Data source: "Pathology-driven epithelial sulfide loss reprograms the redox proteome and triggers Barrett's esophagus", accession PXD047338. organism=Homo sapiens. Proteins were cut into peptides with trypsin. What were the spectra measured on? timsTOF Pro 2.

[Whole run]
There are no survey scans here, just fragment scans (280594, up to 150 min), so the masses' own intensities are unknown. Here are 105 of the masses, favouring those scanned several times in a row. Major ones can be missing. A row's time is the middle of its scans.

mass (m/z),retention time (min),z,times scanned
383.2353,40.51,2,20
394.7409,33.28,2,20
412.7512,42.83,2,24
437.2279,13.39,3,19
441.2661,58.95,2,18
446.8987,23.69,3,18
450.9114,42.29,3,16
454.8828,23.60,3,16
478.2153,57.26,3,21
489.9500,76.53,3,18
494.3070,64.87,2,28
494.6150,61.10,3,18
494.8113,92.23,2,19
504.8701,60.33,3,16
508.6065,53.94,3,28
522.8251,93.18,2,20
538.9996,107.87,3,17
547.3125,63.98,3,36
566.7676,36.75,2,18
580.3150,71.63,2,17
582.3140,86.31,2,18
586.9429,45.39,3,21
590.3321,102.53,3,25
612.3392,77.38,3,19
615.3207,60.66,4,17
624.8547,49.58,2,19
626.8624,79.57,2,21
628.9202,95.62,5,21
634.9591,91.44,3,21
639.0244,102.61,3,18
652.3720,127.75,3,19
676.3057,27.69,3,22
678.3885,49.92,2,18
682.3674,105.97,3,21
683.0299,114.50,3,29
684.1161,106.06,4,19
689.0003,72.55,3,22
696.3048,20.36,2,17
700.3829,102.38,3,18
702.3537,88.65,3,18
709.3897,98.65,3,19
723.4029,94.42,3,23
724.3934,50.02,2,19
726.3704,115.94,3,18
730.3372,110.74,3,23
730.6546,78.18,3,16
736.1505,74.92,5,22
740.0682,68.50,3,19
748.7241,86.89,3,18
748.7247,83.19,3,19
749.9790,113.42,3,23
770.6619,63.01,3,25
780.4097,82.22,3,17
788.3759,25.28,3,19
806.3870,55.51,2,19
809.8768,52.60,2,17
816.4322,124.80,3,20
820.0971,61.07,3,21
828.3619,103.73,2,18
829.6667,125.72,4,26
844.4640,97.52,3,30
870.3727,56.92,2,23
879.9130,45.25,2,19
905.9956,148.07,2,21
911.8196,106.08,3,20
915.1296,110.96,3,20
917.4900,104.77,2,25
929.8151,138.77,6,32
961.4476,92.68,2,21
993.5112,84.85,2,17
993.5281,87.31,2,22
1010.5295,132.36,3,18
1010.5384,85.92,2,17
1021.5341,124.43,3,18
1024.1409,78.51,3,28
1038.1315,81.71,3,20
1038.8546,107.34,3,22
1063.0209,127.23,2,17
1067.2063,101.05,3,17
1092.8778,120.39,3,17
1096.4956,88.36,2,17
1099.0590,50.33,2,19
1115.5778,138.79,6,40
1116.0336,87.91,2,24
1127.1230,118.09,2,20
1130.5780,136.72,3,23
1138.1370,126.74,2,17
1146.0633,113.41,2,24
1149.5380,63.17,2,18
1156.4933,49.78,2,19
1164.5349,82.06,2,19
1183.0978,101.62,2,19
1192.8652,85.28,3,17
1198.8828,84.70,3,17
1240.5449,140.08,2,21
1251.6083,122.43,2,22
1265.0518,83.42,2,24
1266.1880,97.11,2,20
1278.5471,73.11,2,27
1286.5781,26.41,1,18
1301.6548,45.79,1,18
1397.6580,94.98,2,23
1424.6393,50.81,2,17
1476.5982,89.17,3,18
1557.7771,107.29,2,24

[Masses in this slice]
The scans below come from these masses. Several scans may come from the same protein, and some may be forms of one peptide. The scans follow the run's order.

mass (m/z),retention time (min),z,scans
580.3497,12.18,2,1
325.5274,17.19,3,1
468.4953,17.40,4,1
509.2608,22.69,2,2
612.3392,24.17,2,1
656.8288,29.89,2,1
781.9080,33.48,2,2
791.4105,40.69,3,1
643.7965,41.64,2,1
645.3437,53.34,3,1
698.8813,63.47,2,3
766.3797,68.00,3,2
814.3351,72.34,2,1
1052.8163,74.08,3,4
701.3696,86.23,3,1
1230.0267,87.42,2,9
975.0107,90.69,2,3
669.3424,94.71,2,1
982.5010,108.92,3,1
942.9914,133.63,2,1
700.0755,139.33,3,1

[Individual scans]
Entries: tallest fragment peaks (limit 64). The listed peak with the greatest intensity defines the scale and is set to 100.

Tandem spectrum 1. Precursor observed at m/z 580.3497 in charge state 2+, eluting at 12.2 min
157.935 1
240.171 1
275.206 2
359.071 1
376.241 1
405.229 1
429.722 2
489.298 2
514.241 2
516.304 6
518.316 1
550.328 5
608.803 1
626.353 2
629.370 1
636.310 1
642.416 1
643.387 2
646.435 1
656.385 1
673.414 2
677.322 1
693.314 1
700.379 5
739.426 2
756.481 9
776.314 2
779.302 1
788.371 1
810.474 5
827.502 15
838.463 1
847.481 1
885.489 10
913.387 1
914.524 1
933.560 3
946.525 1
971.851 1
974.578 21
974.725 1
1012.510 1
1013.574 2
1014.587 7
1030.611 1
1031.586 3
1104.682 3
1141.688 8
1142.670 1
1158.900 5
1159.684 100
Identified fragments:
y2 +KK: 275.206
y5 +RPD: 643.387
y6 +I: 756.481
y7 +A: 827.502
y8 +F: 974.578
b6: 673.414
b8 +PD: 885.489
b9 +K: 1013.574
y5-17: 626.353
y7-17: 810.474
b6-17: 656.385
prec: 1159.684
Peptide: GKFAIRPDKK (confidence 98%)
Protein: NADH-cytochrome b5 reductase 3 (CYB5R3, P00387)

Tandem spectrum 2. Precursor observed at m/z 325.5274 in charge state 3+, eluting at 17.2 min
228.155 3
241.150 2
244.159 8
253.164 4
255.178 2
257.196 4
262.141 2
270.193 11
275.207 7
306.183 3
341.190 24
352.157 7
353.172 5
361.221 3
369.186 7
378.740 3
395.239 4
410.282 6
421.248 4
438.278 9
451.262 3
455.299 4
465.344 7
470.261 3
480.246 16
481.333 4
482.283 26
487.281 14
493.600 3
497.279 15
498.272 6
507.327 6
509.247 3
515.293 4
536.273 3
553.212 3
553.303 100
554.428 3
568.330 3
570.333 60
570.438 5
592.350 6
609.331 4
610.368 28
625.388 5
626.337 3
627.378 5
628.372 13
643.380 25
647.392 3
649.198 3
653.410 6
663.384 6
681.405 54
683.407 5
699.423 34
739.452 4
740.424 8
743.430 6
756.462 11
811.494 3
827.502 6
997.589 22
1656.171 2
Compared with scan 1, this peptide measures about 185.12 Da lighter. The peaks in common include that scan's y2, y5 and y7.
Identified fragments:
y2 +KK: 275.207
y4 +PD: 487.281
y5 +R: 643.380
y6 +I: 756.462
y6(2+): 378.740
y7 +A: 827.502
y2-18: 257.196
y4-17: 470.261
Peptide: FAIRPDKK (confidence 90%)
Protein: NADH-cytochrome b5 reductase 3 (CYB5R3, P00387)

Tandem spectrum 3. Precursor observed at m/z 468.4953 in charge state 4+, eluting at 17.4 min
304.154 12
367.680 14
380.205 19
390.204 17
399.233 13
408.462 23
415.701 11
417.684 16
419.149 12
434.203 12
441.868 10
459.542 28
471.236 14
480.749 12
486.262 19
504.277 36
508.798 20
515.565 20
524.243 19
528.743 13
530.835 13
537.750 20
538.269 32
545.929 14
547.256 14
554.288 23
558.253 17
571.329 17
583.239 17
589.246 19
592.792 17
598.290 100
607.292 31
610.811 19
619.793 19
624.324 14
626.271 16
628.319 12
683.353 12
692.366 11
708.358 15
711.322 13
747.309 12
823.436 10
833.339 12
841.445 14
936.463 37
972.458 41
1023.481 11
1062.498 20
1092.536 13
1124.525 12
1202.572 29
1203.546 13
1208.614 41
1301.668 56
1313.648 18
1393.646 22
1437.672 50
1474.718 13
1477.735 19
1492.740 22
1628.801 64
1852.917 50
Identified fragments: -
Peptide: unassigned

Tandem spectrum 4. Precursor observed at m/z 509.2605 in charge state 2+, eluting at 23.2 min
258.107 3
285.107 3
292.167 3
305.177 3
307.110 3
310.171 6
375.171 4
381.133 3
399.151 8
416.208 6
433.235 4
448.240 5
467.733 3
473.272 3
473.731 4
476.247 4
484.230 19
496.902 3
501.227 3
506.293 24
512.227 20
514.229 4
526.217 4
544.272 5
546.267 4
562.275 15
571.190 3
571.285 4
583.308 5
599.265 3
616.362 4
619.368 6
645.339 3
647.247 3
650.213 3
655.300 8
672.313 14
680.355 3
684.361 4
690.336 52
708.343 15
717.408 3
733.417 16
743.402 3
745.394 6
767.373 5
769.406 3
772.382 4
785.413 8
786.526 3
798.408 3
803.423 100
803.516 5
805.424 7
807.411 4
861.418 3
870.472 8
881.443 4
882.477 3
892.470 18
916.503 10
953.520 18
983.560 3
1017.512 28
Identified fragments:
y2 +YK: 310.171
y4 +PV: 506.293
y5 +I: 619.368
y6 +N: 733.417
y7 +H: 870.472
b2 +M(ox)H: 285.107
b3 +N: 399.151
b4 +I: 512.227
b6 +PV: 708.343
b3-18: 381.133
b6-18: 690.336
b7-64: 807.411
a4: 484.230
prec: 1017.512
internal IPVY: 473.272
Peptide: M(ox)HNIPVYK (confidence 99%)
Protein: Large ribosomal subunit protein mL49 (MRPL49, Q13405)

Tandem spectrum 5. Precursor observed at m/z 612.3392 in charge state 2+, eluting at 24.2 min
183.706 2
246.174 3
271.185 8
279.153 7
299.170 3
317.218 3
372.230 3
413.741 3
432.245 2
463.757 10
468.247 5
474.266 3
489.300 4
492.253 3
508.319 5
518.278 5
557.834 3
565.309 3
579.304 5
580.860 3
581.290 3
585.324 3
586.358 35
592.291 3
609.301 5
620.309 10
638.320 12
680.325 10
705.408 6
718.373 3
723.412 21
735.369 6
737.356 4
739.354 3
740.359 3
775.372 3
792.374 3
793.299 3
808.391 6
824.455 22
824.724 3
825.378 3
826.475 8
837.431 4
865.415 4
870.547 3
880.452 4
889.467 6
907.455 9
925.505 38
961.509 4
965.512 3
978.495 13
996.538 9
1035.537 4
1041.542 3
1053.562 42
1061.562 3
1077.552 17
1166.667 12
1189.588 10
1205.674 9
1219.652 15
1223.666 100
Identified fragments:
y3 +AVK: 317.218
y5 +TA: 489.300
y6 +P: 586.358
y7 +H: 723.412
y8 +T: 824.455
y9 +T: 925.505
y10 +A: 996.538
y11 +G: 1053.562
b4: 299.170
b7 +TTH: 638.320
b8 +P: 735.369
b10 +TA: 907.455
b11 +A: 978.495
b12 +V: 1077.552
y7-18: 705.408
y11-18: 1035.537
y11-18(2+): 518.278
b7-18: 620.309
prec: 1223.666
Peptide: GLGATTHPTAAVK (confidence 99%)
Protein: Hexokinase-2 (HK2, P52789)

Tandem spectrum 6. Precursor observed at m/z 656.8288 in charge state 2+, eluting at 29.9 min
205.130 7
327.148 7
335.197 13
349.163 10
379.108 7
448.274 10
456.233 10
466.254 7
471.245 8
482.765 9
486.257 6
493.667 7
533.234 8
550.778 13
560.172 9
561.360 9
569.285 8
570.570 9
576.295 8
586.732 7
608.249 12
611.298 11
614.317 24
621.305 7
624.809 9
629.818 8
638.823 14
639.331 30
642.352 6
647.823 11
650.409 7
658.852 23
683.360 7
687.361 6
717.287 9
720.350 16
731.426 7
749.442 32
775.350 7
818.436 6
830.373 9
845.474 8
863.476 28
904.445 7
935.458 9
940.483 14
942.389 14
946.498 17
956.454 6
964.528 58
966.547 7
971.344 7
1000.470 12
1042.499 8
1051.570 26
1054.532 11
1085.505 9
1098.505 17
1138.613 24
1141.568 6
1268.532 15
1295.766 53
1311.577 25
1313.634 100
Identified fragments:
y3 +TSK: 335.197
y4 +L: 448.274
y5 +L: 561.360
y7 +TS: 749.442
y8 +N: 863.476
y9 +T: 964.528
y9(2+): 482.765
y10 +S: 1051.570
y11 +S: 1138.613
y7-18: 731.426
y8-18: 845.474
prec-18(2+): 647.823
Peptide: SSSSTNTSLLTSK (confidence 99%)
Protein: CDKN2A-interacting protein (CDKN2AIP, Q9NXV6)

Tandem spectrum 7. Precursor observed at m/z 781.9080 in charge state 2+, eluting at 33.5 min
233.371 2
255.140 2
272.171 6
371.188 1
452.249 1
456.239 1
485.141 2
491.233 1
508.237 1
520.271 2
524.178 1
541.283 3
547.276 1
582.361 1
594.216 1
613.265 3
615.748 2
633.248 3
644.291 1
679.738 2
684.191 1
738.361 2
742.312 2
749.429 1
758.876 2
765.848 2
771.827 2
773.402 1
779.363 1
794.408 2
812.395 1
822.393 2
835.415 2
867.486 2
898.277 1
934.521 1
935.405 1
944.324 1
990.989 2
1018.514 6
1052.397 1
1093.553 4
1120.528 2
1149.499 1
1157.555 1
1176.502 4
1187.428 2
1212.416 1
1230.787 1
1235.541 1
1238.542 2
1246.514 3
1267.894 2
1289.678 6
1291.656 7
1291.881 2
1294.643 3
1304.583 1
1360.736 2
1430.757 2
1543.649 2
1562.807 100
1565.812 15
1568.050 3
Identified fragments:
y2 +PR: 272.171
y5 +PGD: 541.283
y10: 1093.553
y10(2+): 547.276
y12 +PV: 1289.678
y13 +A: 1360.736
b4: 371.188
b13: 1291.656
b5-18: 452.249
prec-17(2+): 773.402
prec: 1562.807
Peptide: TTAPVPEPTKPGDPR (confidence 90%)
Protein: Zinc finger CCCH domain-containing protein 18 (ZC3H18, Q86VM9)

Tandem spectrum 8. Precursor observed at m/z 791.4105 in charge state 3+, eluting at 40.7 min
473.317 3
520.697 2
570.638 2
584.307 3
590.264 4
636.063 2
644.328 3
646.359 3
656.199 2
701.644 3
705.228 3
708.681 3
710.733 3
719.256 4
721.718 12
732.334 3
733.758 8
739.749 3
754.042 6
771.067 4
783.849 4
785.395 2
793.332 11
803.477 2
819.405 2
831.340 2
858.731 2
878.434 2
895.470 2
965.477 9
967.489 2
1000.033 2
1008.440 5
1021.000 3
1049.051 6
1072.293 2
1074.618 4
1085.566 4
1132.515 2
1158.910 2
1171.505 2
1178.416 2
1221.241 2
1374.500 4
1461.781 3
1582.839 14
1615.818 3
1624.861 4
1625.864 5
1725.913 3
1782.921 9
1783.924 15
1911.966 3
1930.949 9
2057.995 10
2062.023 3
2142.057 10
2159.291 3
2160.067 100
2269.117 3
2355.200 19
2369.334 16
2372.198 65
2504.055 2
Identified fragments:
y4: 473.317
y7 +SSR: 803.477
y10 +ALS: 1074.618
y14: 1461.781
y15 +Y: 1624.861
y16 +T: 1725.913
y17 +G: 1782.921
y18(2+) +M(ox): 965.477
y20 +TE: 2160.067
y18-18: 1911.966
y19-18(2+): 1021.000
y20-18: 2142.057
prec-18(3+): 785.395
prec: 2372.198
y15 M+1: 1625.864
y17 M+1: 1783.924
Peptide: LVTEM(ox)GTYATQSALSSSRPTKK (confidence 90%)
Protein: Coatomer subunit beta (COPB1, P53618)

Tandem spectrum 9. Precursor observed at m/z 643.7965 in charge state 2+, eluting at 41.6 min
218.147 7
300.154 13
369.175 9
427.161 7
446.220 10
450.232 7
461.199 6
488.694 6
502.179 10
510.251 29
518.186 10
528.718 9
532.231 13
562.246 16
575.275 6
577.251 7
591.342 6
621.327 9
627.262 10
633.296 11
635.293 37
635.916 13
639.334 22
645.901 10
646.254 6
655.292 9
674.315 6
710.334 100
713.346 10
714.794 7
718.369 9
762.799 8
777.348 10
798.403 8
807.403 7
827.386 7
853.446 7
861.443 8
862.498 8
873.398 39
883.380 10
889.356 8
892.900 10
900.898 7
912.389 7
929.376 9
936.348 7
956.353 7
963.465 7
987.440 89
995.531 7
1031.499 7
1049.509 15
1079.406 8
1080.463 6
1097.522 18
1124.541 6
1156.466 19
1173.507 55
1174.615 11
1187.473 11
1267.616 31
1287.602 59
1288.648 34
Identified fragments:
y2 +AK: 218.147
y4 +EY: 510.251
y6 +AE: 710.334
y7 +Y: 873.398
y8 +N: 987.440
y10 +GE: 1173.507
b3 +LGE: 300.154
b5 +NY: 577.251
b7 +AE: 777.348
y10-17: 1156.466
b8-17: 889.356
prec-17(2+): 635.293
Peptide: LGENYAEEYAK (confidence 99%)
Protein: Dual oxidase maturation factor 1 (DUOXA1, Q1HG43)

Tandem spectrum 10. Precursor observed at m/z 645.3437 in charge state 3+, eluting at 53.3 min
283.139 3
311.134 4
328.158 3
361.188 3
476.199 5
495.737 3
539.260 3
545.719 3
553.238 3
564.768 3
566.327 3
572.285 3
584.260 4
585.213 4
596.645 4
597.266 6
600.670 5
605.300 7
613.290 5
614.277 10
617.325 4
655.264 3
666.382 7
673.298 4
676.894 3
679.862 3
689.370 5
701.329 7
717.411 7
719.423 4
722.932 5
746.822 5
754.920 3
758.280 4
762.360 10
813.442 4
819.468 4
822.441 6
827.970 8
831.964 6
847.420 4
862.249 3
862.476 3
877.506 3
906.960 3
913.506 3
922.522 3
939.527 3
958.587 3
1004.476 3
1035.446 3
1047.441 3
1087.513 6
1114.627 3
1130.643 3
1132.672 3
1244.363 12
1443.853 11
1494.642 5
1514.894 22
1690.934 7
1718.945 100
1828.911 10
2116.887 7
Identified fragments:
y8: 958.587
y10 +GD: 1130.643
y13 +LSL: 1443.853
y14 +A: 1514.894
y16 +GM(ox): 1718.945
b7-18: 673.298
b11-17: 1087.513
Peptide: SQGM(ox)ALSLGDKINLSQKK (confidence 90%)
Protein: Coatomer subunit beta (COPB1, P53618)

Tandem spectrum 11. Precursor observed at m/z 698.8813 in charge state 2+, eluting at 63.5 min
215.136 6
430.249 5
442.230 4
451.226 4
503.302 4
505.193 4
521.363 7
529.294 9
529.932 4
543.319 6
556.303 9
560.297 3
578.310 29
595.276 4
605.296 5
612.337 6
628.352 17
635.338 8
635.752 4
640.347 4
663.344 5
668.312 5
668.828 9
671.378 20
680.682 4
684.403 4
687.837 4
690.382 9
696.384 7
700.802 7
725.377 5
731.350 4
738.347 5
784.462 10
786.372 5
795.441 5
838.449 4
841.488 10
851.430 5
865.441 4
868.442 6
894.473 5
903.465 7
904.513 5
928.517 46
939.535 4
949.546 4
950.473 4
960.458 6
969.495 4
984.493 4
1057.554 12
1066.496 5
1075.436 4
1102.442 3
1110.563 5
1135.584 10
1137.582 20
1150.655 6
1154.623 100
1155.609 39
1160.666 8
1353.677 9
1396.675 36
Identified fragments:
y4: 430.249
y5 +L: 543.319
y6 +Q: 671.378
y7 +I: 784.462
y8 +G: 841.488
y9 +S: 928.517
y10 +E: 1057.554
y10(2+): 529.294
y11 +P: 1154.623
y11-17: 1137.582
b4-18: 451.226
b6-18: 595.276
b9-17: 950.473
a2: 215.136
Peptide: ELPESGIQLGTPR (confidence 90%)
Protein: Translation initiation factor eIF2B subunit delta (EIF2B4, Q9UI10)

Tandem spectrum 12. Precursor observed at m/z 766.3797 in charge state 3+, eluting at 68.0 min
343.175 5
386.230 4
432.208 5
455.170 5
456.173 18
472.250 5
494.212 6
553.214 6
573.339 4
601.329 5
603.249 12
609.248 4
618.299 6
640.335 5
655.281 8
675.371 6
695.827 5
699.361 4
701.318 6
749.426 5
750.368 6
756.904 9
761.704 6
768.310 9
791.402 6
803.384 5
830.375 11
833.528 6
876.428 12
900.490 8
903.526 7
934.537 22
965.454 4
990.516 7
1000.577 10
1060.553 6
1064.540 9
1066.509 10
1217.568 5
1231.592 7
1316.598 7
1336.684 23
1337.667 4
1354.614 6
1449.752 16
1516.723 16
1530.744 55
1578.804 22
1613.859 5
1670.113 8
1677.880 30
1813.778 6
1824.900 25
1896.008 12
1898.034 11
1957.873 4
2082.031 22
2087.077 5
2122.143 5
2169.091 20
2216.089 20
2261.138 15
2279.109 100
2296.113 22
Identified fragments:
y7: 833.528
y11(2+): 640.335
y12 +G: 1336.684
y13 +L: 1449.752
y14 +E: 1578.804
y15 +V: 1677.880
y17 +AF: 1896.008
y19 +GE: 2082.031
y20 +S: 2169.091
b5-17: 456.173
b6-17: 603.249
b7-18: 701.318
b8-18: 830.375
Peptide: QSGEAFVELGSEDDVKM(ox)ALKK (confidence 90%)
Protein: Heterogeneous nuclear ribonucleoprotein F (HNRNPF, P52597)

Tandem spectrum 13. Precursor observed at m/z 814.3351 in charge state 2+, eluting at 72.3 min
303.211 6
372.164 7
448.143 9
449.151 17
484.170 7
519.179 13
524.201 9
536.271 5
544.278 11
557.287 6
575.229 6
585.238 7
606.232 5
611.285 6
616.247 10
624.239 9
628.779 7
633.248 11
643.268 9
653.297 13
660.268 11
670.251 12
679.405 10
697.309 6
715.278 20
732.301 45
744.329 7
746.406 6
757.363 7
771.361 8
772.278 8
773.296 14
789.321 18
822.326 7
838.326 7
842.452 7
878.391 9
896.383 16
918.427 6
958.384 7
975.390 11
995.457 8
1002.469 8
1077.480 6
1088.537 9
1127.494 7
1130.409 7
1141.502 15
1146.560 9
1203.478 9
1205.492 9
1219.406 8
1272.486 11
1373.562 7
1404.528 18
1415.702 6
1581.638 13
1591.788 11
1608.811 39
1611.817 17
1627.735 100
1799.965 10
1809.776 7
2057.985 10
Identified fragments:
y6: 653.297
y8 +GW: 896.383
y9 +V: 995.457
b4: 448.143
b5 +A: 519.179
b7 +NV: 732.301
b8 +G: 789.321
b9 +W: 975.390
b11 +NN: 1203.478
y7-17: 822.326
y8-18: 878.391
b7-17: 715.278
b8-17: 772.278
b9-17: 958.384
b12-18: 1272.486
b13-18: 1373.562
Peptide: DM(ox)NAANVGWNNSTFA (confidence 99%)
Protein: Macrophage migration inhibitory factor (MIF, P14174)

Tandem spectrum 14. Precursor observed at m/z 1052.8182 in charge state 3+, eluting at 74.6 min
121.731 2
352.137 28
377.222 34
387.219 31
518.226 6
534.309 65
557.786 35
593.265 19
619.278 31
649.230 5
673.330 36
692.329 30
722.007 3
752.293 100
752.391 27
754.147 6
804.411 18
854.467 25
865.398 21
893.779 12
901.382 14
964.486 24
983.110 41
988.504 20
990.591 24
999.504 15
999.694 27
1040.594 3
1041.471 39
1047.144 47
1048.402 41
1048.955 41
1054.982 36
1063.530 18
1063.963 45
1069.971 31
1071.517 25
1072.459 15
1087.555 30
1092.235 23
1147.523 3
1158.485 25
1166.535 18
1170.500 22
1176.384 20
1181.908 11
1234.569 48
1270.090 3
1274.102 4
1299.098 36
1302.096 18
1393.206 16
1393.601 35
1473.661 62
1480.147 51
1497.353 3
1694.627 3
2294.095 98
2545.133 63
Identified fragments: -
Peptide: unknown

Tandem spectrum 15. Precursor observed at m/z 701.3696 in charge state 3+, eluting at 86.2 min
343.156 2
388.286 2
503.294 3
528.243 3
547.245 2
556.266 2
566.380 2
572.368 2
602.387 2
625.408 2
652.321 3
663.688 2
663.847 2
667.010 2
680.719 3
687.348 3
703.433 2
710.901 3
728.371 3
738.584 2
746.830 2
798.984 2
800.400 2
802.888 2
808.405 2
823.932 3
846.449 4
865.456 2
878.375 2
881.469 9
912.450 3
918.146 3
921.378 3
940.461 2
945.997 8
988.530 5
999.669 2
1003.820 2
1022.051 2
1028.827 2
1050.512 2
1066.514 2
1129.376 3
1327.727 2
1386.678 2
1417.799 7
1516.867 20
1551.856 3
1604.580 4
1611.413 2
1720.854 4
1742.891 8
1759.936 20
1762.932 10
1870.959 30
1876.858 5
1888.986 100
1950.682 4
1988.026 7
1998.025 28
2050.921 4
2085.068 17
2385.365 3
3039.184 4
Identified fragments:
y3 +LKK: 388.286
y8: 988.530
y12: 1417.799
y13 +V: 1516.867
y15 +NE: 1759.936
y16 +E: 1888.986
y17 +V: 1988.026
b3 +NVE: 343.156
b14(2+): 800.400
y15-17: 1742.891
y16-18: 1870.959
Peptide: NVENEVSTLKDQLEDLKK (confidence 90%)
Protein: Rho-associated protein kinase 1 (ROCK1, Q13464)

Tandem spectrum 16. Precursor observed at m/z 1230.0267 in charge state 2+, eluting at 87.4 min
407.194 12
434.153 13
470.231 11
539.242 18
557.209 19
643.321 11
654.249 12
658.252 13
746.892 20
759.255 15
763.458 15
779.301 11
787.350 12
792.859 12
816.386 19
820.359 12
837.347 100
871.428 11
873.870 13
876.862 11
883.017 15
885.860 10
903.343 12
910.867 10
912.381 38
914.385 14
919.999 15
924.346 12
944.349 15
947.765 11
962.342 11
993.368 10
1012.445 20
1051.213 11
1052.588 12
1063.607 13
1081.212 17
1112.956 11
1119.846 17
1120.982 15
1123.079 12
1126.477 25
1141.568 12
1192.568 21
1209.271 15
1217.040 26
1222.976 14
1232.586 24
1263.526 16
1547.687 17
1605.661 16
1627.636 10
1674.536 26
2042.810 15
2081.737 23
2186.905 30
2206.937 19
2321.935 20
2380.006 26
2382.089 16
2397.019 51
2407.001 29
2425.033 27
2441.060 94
Identified fragments:
y5: 539.242
y8 +GW(ox)N: 912.381
b6: 816.386
b10: 1263.526
y4-18: 407.194
y7-18: 837.347
b7-17: 914.385
Peptide: VYINYYDM(ox)NAANVGW(ox)NNSTFA (confidence 40%)
Protein: Macrophage migration inhibitory factor (MIF, P14174), if the peptide is right

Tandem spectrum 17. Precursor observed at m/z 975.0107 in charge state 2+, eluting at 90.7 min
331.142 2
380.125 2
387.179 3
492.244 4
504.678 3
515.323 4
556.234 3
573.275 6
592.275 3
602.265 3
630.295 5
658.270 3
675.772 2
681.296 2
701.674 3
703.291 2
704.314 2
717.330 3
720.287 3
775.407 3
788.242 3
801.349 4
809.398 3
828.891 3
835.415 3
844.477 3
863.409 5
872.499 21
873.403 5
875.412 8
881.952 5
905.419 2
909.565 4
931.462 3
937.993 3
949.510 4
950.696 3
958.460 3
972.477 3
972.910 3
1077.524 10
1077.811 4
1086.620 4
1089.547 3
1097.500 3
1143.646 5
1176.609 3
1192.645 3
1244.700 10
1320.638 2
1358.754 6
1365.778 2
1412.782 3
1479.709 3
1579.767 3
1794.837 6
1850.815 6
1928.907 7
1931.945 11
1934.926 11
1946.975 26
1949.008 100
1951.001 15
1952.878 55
Identified fragments:
y4: 515.323
y7 +PM(ox)L: 872.499
y9 +IT: 1086.620
y10 +G: 1143.646
y11 +T: 1244.700
y13 +GG: 1358.754
y17(2+): 881.952
b10: 863.409
b12 +IT: 1077.524
y14-64: 1365.778
y14-17: 1412.782
b6-18: 573.275
b7-18: 630.295
b11-18: 958.460
prec: 1949.008
Peptide: SVGM(diox)IAGGTGITPM(ox)LQVIR (confidence 35%)
Protein: NADH-cytochrome b5 reductase 3 (CYB5R3, P00387), if the peptide is right

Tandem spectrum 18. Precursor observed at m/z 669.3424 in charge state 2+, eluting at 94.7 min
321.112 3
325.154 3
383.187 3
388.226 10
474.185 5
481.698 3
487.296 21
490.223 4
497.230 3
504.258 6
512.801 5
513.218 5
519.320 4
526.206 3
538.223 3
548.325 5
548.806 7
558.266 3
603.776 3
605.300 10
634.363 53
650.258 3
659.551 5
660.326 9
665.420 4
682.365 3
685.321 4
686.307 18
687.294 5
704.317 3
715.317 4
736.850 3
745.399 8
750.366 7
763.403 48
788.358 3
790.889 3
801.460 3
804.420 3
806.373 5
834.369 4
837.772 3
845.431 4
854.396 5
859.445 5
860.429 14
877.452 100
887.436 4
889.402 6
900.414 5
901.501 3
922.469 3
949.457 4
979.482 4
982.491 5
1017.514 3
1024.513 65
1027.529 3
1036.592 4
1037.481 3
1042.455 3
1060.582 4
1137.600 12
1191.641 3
Identified fragments:
y4: 388.226
y5 +V: 487.296
y6 +F: 634.363
y7 +E: 763.403
y8 +N: 877.452
y9 +F: 1024.513
y10 +L: 1137.600
b6: 704.317
y7-18: 745.399
y8-18: 859.445
y8-17: 860.429
b6-18: 686.307
b6-17: 687.294
b7-17: 834.369
prec-18(2+): 660.326
internal NEFV: 490.223
internal FNEF: 538.223
Peptide: EALFNEFVAAAR (confidence 99%)
Protein: Transcription elongation regulator 1 (TCERG1, O14776)

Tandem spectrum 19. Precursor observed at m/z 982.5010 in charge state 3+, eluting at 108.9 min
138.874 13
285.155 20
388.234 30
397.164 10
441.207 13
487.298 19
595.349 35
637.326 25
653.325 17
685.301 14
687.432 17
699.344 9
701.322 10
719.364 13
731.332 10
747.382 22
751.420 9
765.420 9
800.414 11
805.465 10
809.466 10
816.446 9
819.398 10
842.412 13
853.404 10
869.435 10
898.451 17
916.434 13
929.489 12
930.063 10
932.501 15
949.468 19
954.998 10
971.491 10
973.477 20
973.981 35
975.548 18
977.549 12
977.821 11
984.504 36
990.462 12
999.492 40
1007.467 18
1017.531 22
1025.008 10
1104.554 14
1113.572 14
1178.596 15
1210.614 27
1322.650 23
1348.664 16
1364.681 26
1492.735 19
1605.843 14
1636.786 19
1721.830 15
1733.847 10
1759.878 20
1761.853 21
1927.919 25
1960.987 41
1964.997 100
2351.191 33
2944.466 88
Identified fragments:
y3 +VNR: 388.234
y4 +V: 487.298
y7 +ESL: 816.446
y9 +SN: 1017.531
y10 +S: 1104.554
y12 +M(ox)A: 1322.650
y18(2+): 973.981
b6: 595.349
b9 +SES: 898.451
b10 +T: 999.492
b15-18: 1492.735
b16-18: 1605.843
Peptide: IDGPVISESTPIAETIM(ox)ASSNESLVVNR (confidence 90%)
Protein: Lamina-associated polypeptide 2, isoforms beta/gamma (TMPO, P42167)

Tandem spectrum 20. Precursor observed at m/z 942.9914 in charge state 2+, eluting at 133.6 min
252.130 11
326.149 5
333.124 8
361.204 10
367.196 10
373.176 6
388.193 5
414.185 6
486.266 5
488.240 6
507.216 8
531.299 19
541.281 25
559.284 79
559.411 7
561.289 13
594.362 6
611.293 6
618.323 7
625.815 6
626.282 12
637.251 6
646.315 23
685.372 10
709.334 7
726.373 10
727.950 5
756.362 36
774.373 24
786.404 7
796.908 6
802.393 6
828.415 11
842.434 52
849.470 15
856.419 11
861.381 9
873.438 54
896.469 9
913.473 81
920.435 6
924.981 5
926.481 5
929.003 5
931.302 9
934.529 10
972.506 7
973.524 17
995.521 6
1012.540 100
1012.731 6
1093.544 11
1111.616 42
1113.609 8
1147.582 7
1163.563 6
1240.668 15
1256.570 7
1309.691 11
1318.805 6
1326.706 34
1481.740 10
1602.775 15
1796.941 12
Identified fragments: -
Peptide: not identified

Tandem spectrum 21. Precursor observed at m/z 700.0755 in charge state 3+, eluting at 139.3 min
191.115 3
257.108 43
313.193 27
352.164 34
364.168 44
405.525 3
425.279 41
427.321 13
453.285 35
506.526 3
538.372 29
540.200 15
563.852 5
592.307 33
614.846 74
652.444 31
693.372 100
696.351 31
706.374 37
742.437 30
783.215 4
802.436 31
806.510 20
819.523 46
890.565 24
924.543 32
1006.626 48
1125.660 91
Identified fragments:
y5: 592.307
y6 +T: 693.372
b4: 425.279
b8: 819.523
b9 +A: 890.565
y7-64: 742.437
Peptide: TPIIIIPAATTSLITM(ox)LNAK (confidence 90%)
Protein: Parafibromin (CDC73, Q6P1J9)

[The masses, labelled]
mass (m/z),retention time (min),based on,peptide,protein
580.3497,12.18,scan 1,GKFAIRPDKK,CYB5R3
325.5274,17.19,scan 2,FAIRPDKK,CYB5R3
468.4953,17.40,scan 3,not assigned,-
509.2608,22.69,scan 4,M(ox)HNIPVYK,MRPL49
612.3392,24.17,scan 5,GLGATTHPTAAVK,HK2
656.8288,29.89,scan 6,SSSSTNTSLLTSK,CDKN2AIP
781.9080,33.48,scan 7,TTAPVPEPTKPGDPR,ZC3H18
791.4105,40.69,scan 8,LVTEM(ox)GTYATQSALSSSRPTKK,COPB1
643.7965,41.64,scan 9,LGENYAEEYAK,DUOXA1
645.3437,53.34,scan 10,SQGM(ox)ALSLGDKINLSQKK,COPB1
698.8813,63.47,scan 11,ELPESGIQLGTPR,EIF2B4
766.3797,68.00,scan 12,QSGEAFVELGSEDDVKM(ox)ALKK,HNRNPF
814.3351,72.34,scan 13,DM(ox)NAANVGWNNSTFA,MIF
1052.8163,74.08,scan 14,not assigned,-
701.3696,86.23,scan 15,NVENEVSTLKDQLEDLKK,ROCK1
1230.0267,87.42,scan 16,VYINYYDM(ox)NAANVGW(ox)NNSTFA (only a guess),"MIF, if the peptide is right"
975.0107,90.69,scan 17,SVGM(diox)IAGGTGITPM(ox)LQVIR (only a guess),"CYB5R3, if the peptide is right"
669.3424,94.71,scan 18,EALFNEFVAAAR,TCERG1
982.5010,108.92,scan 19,IDGPVISESTPIAETIM(ox)ASSNESLVVNR,TMPO
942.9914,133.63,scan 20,not assigned,-
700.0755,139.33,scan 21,TPIIIIPAATTSLITM(ox)LNAK,CDC73

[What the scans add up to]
- Scans 1 and 2: 2 peptides of NADH-cytochrome b5 reductase 3 (CYB5R3, P00387). These scans cover residues 155-164 of its 301 residues. Scan 17 may belong here too.
- Scans 8 and 10: 2 peptides of Coatomer subunit beta (COPB1, P53618). These scans cover residues 514-535 and 933-950 of its 953 residues.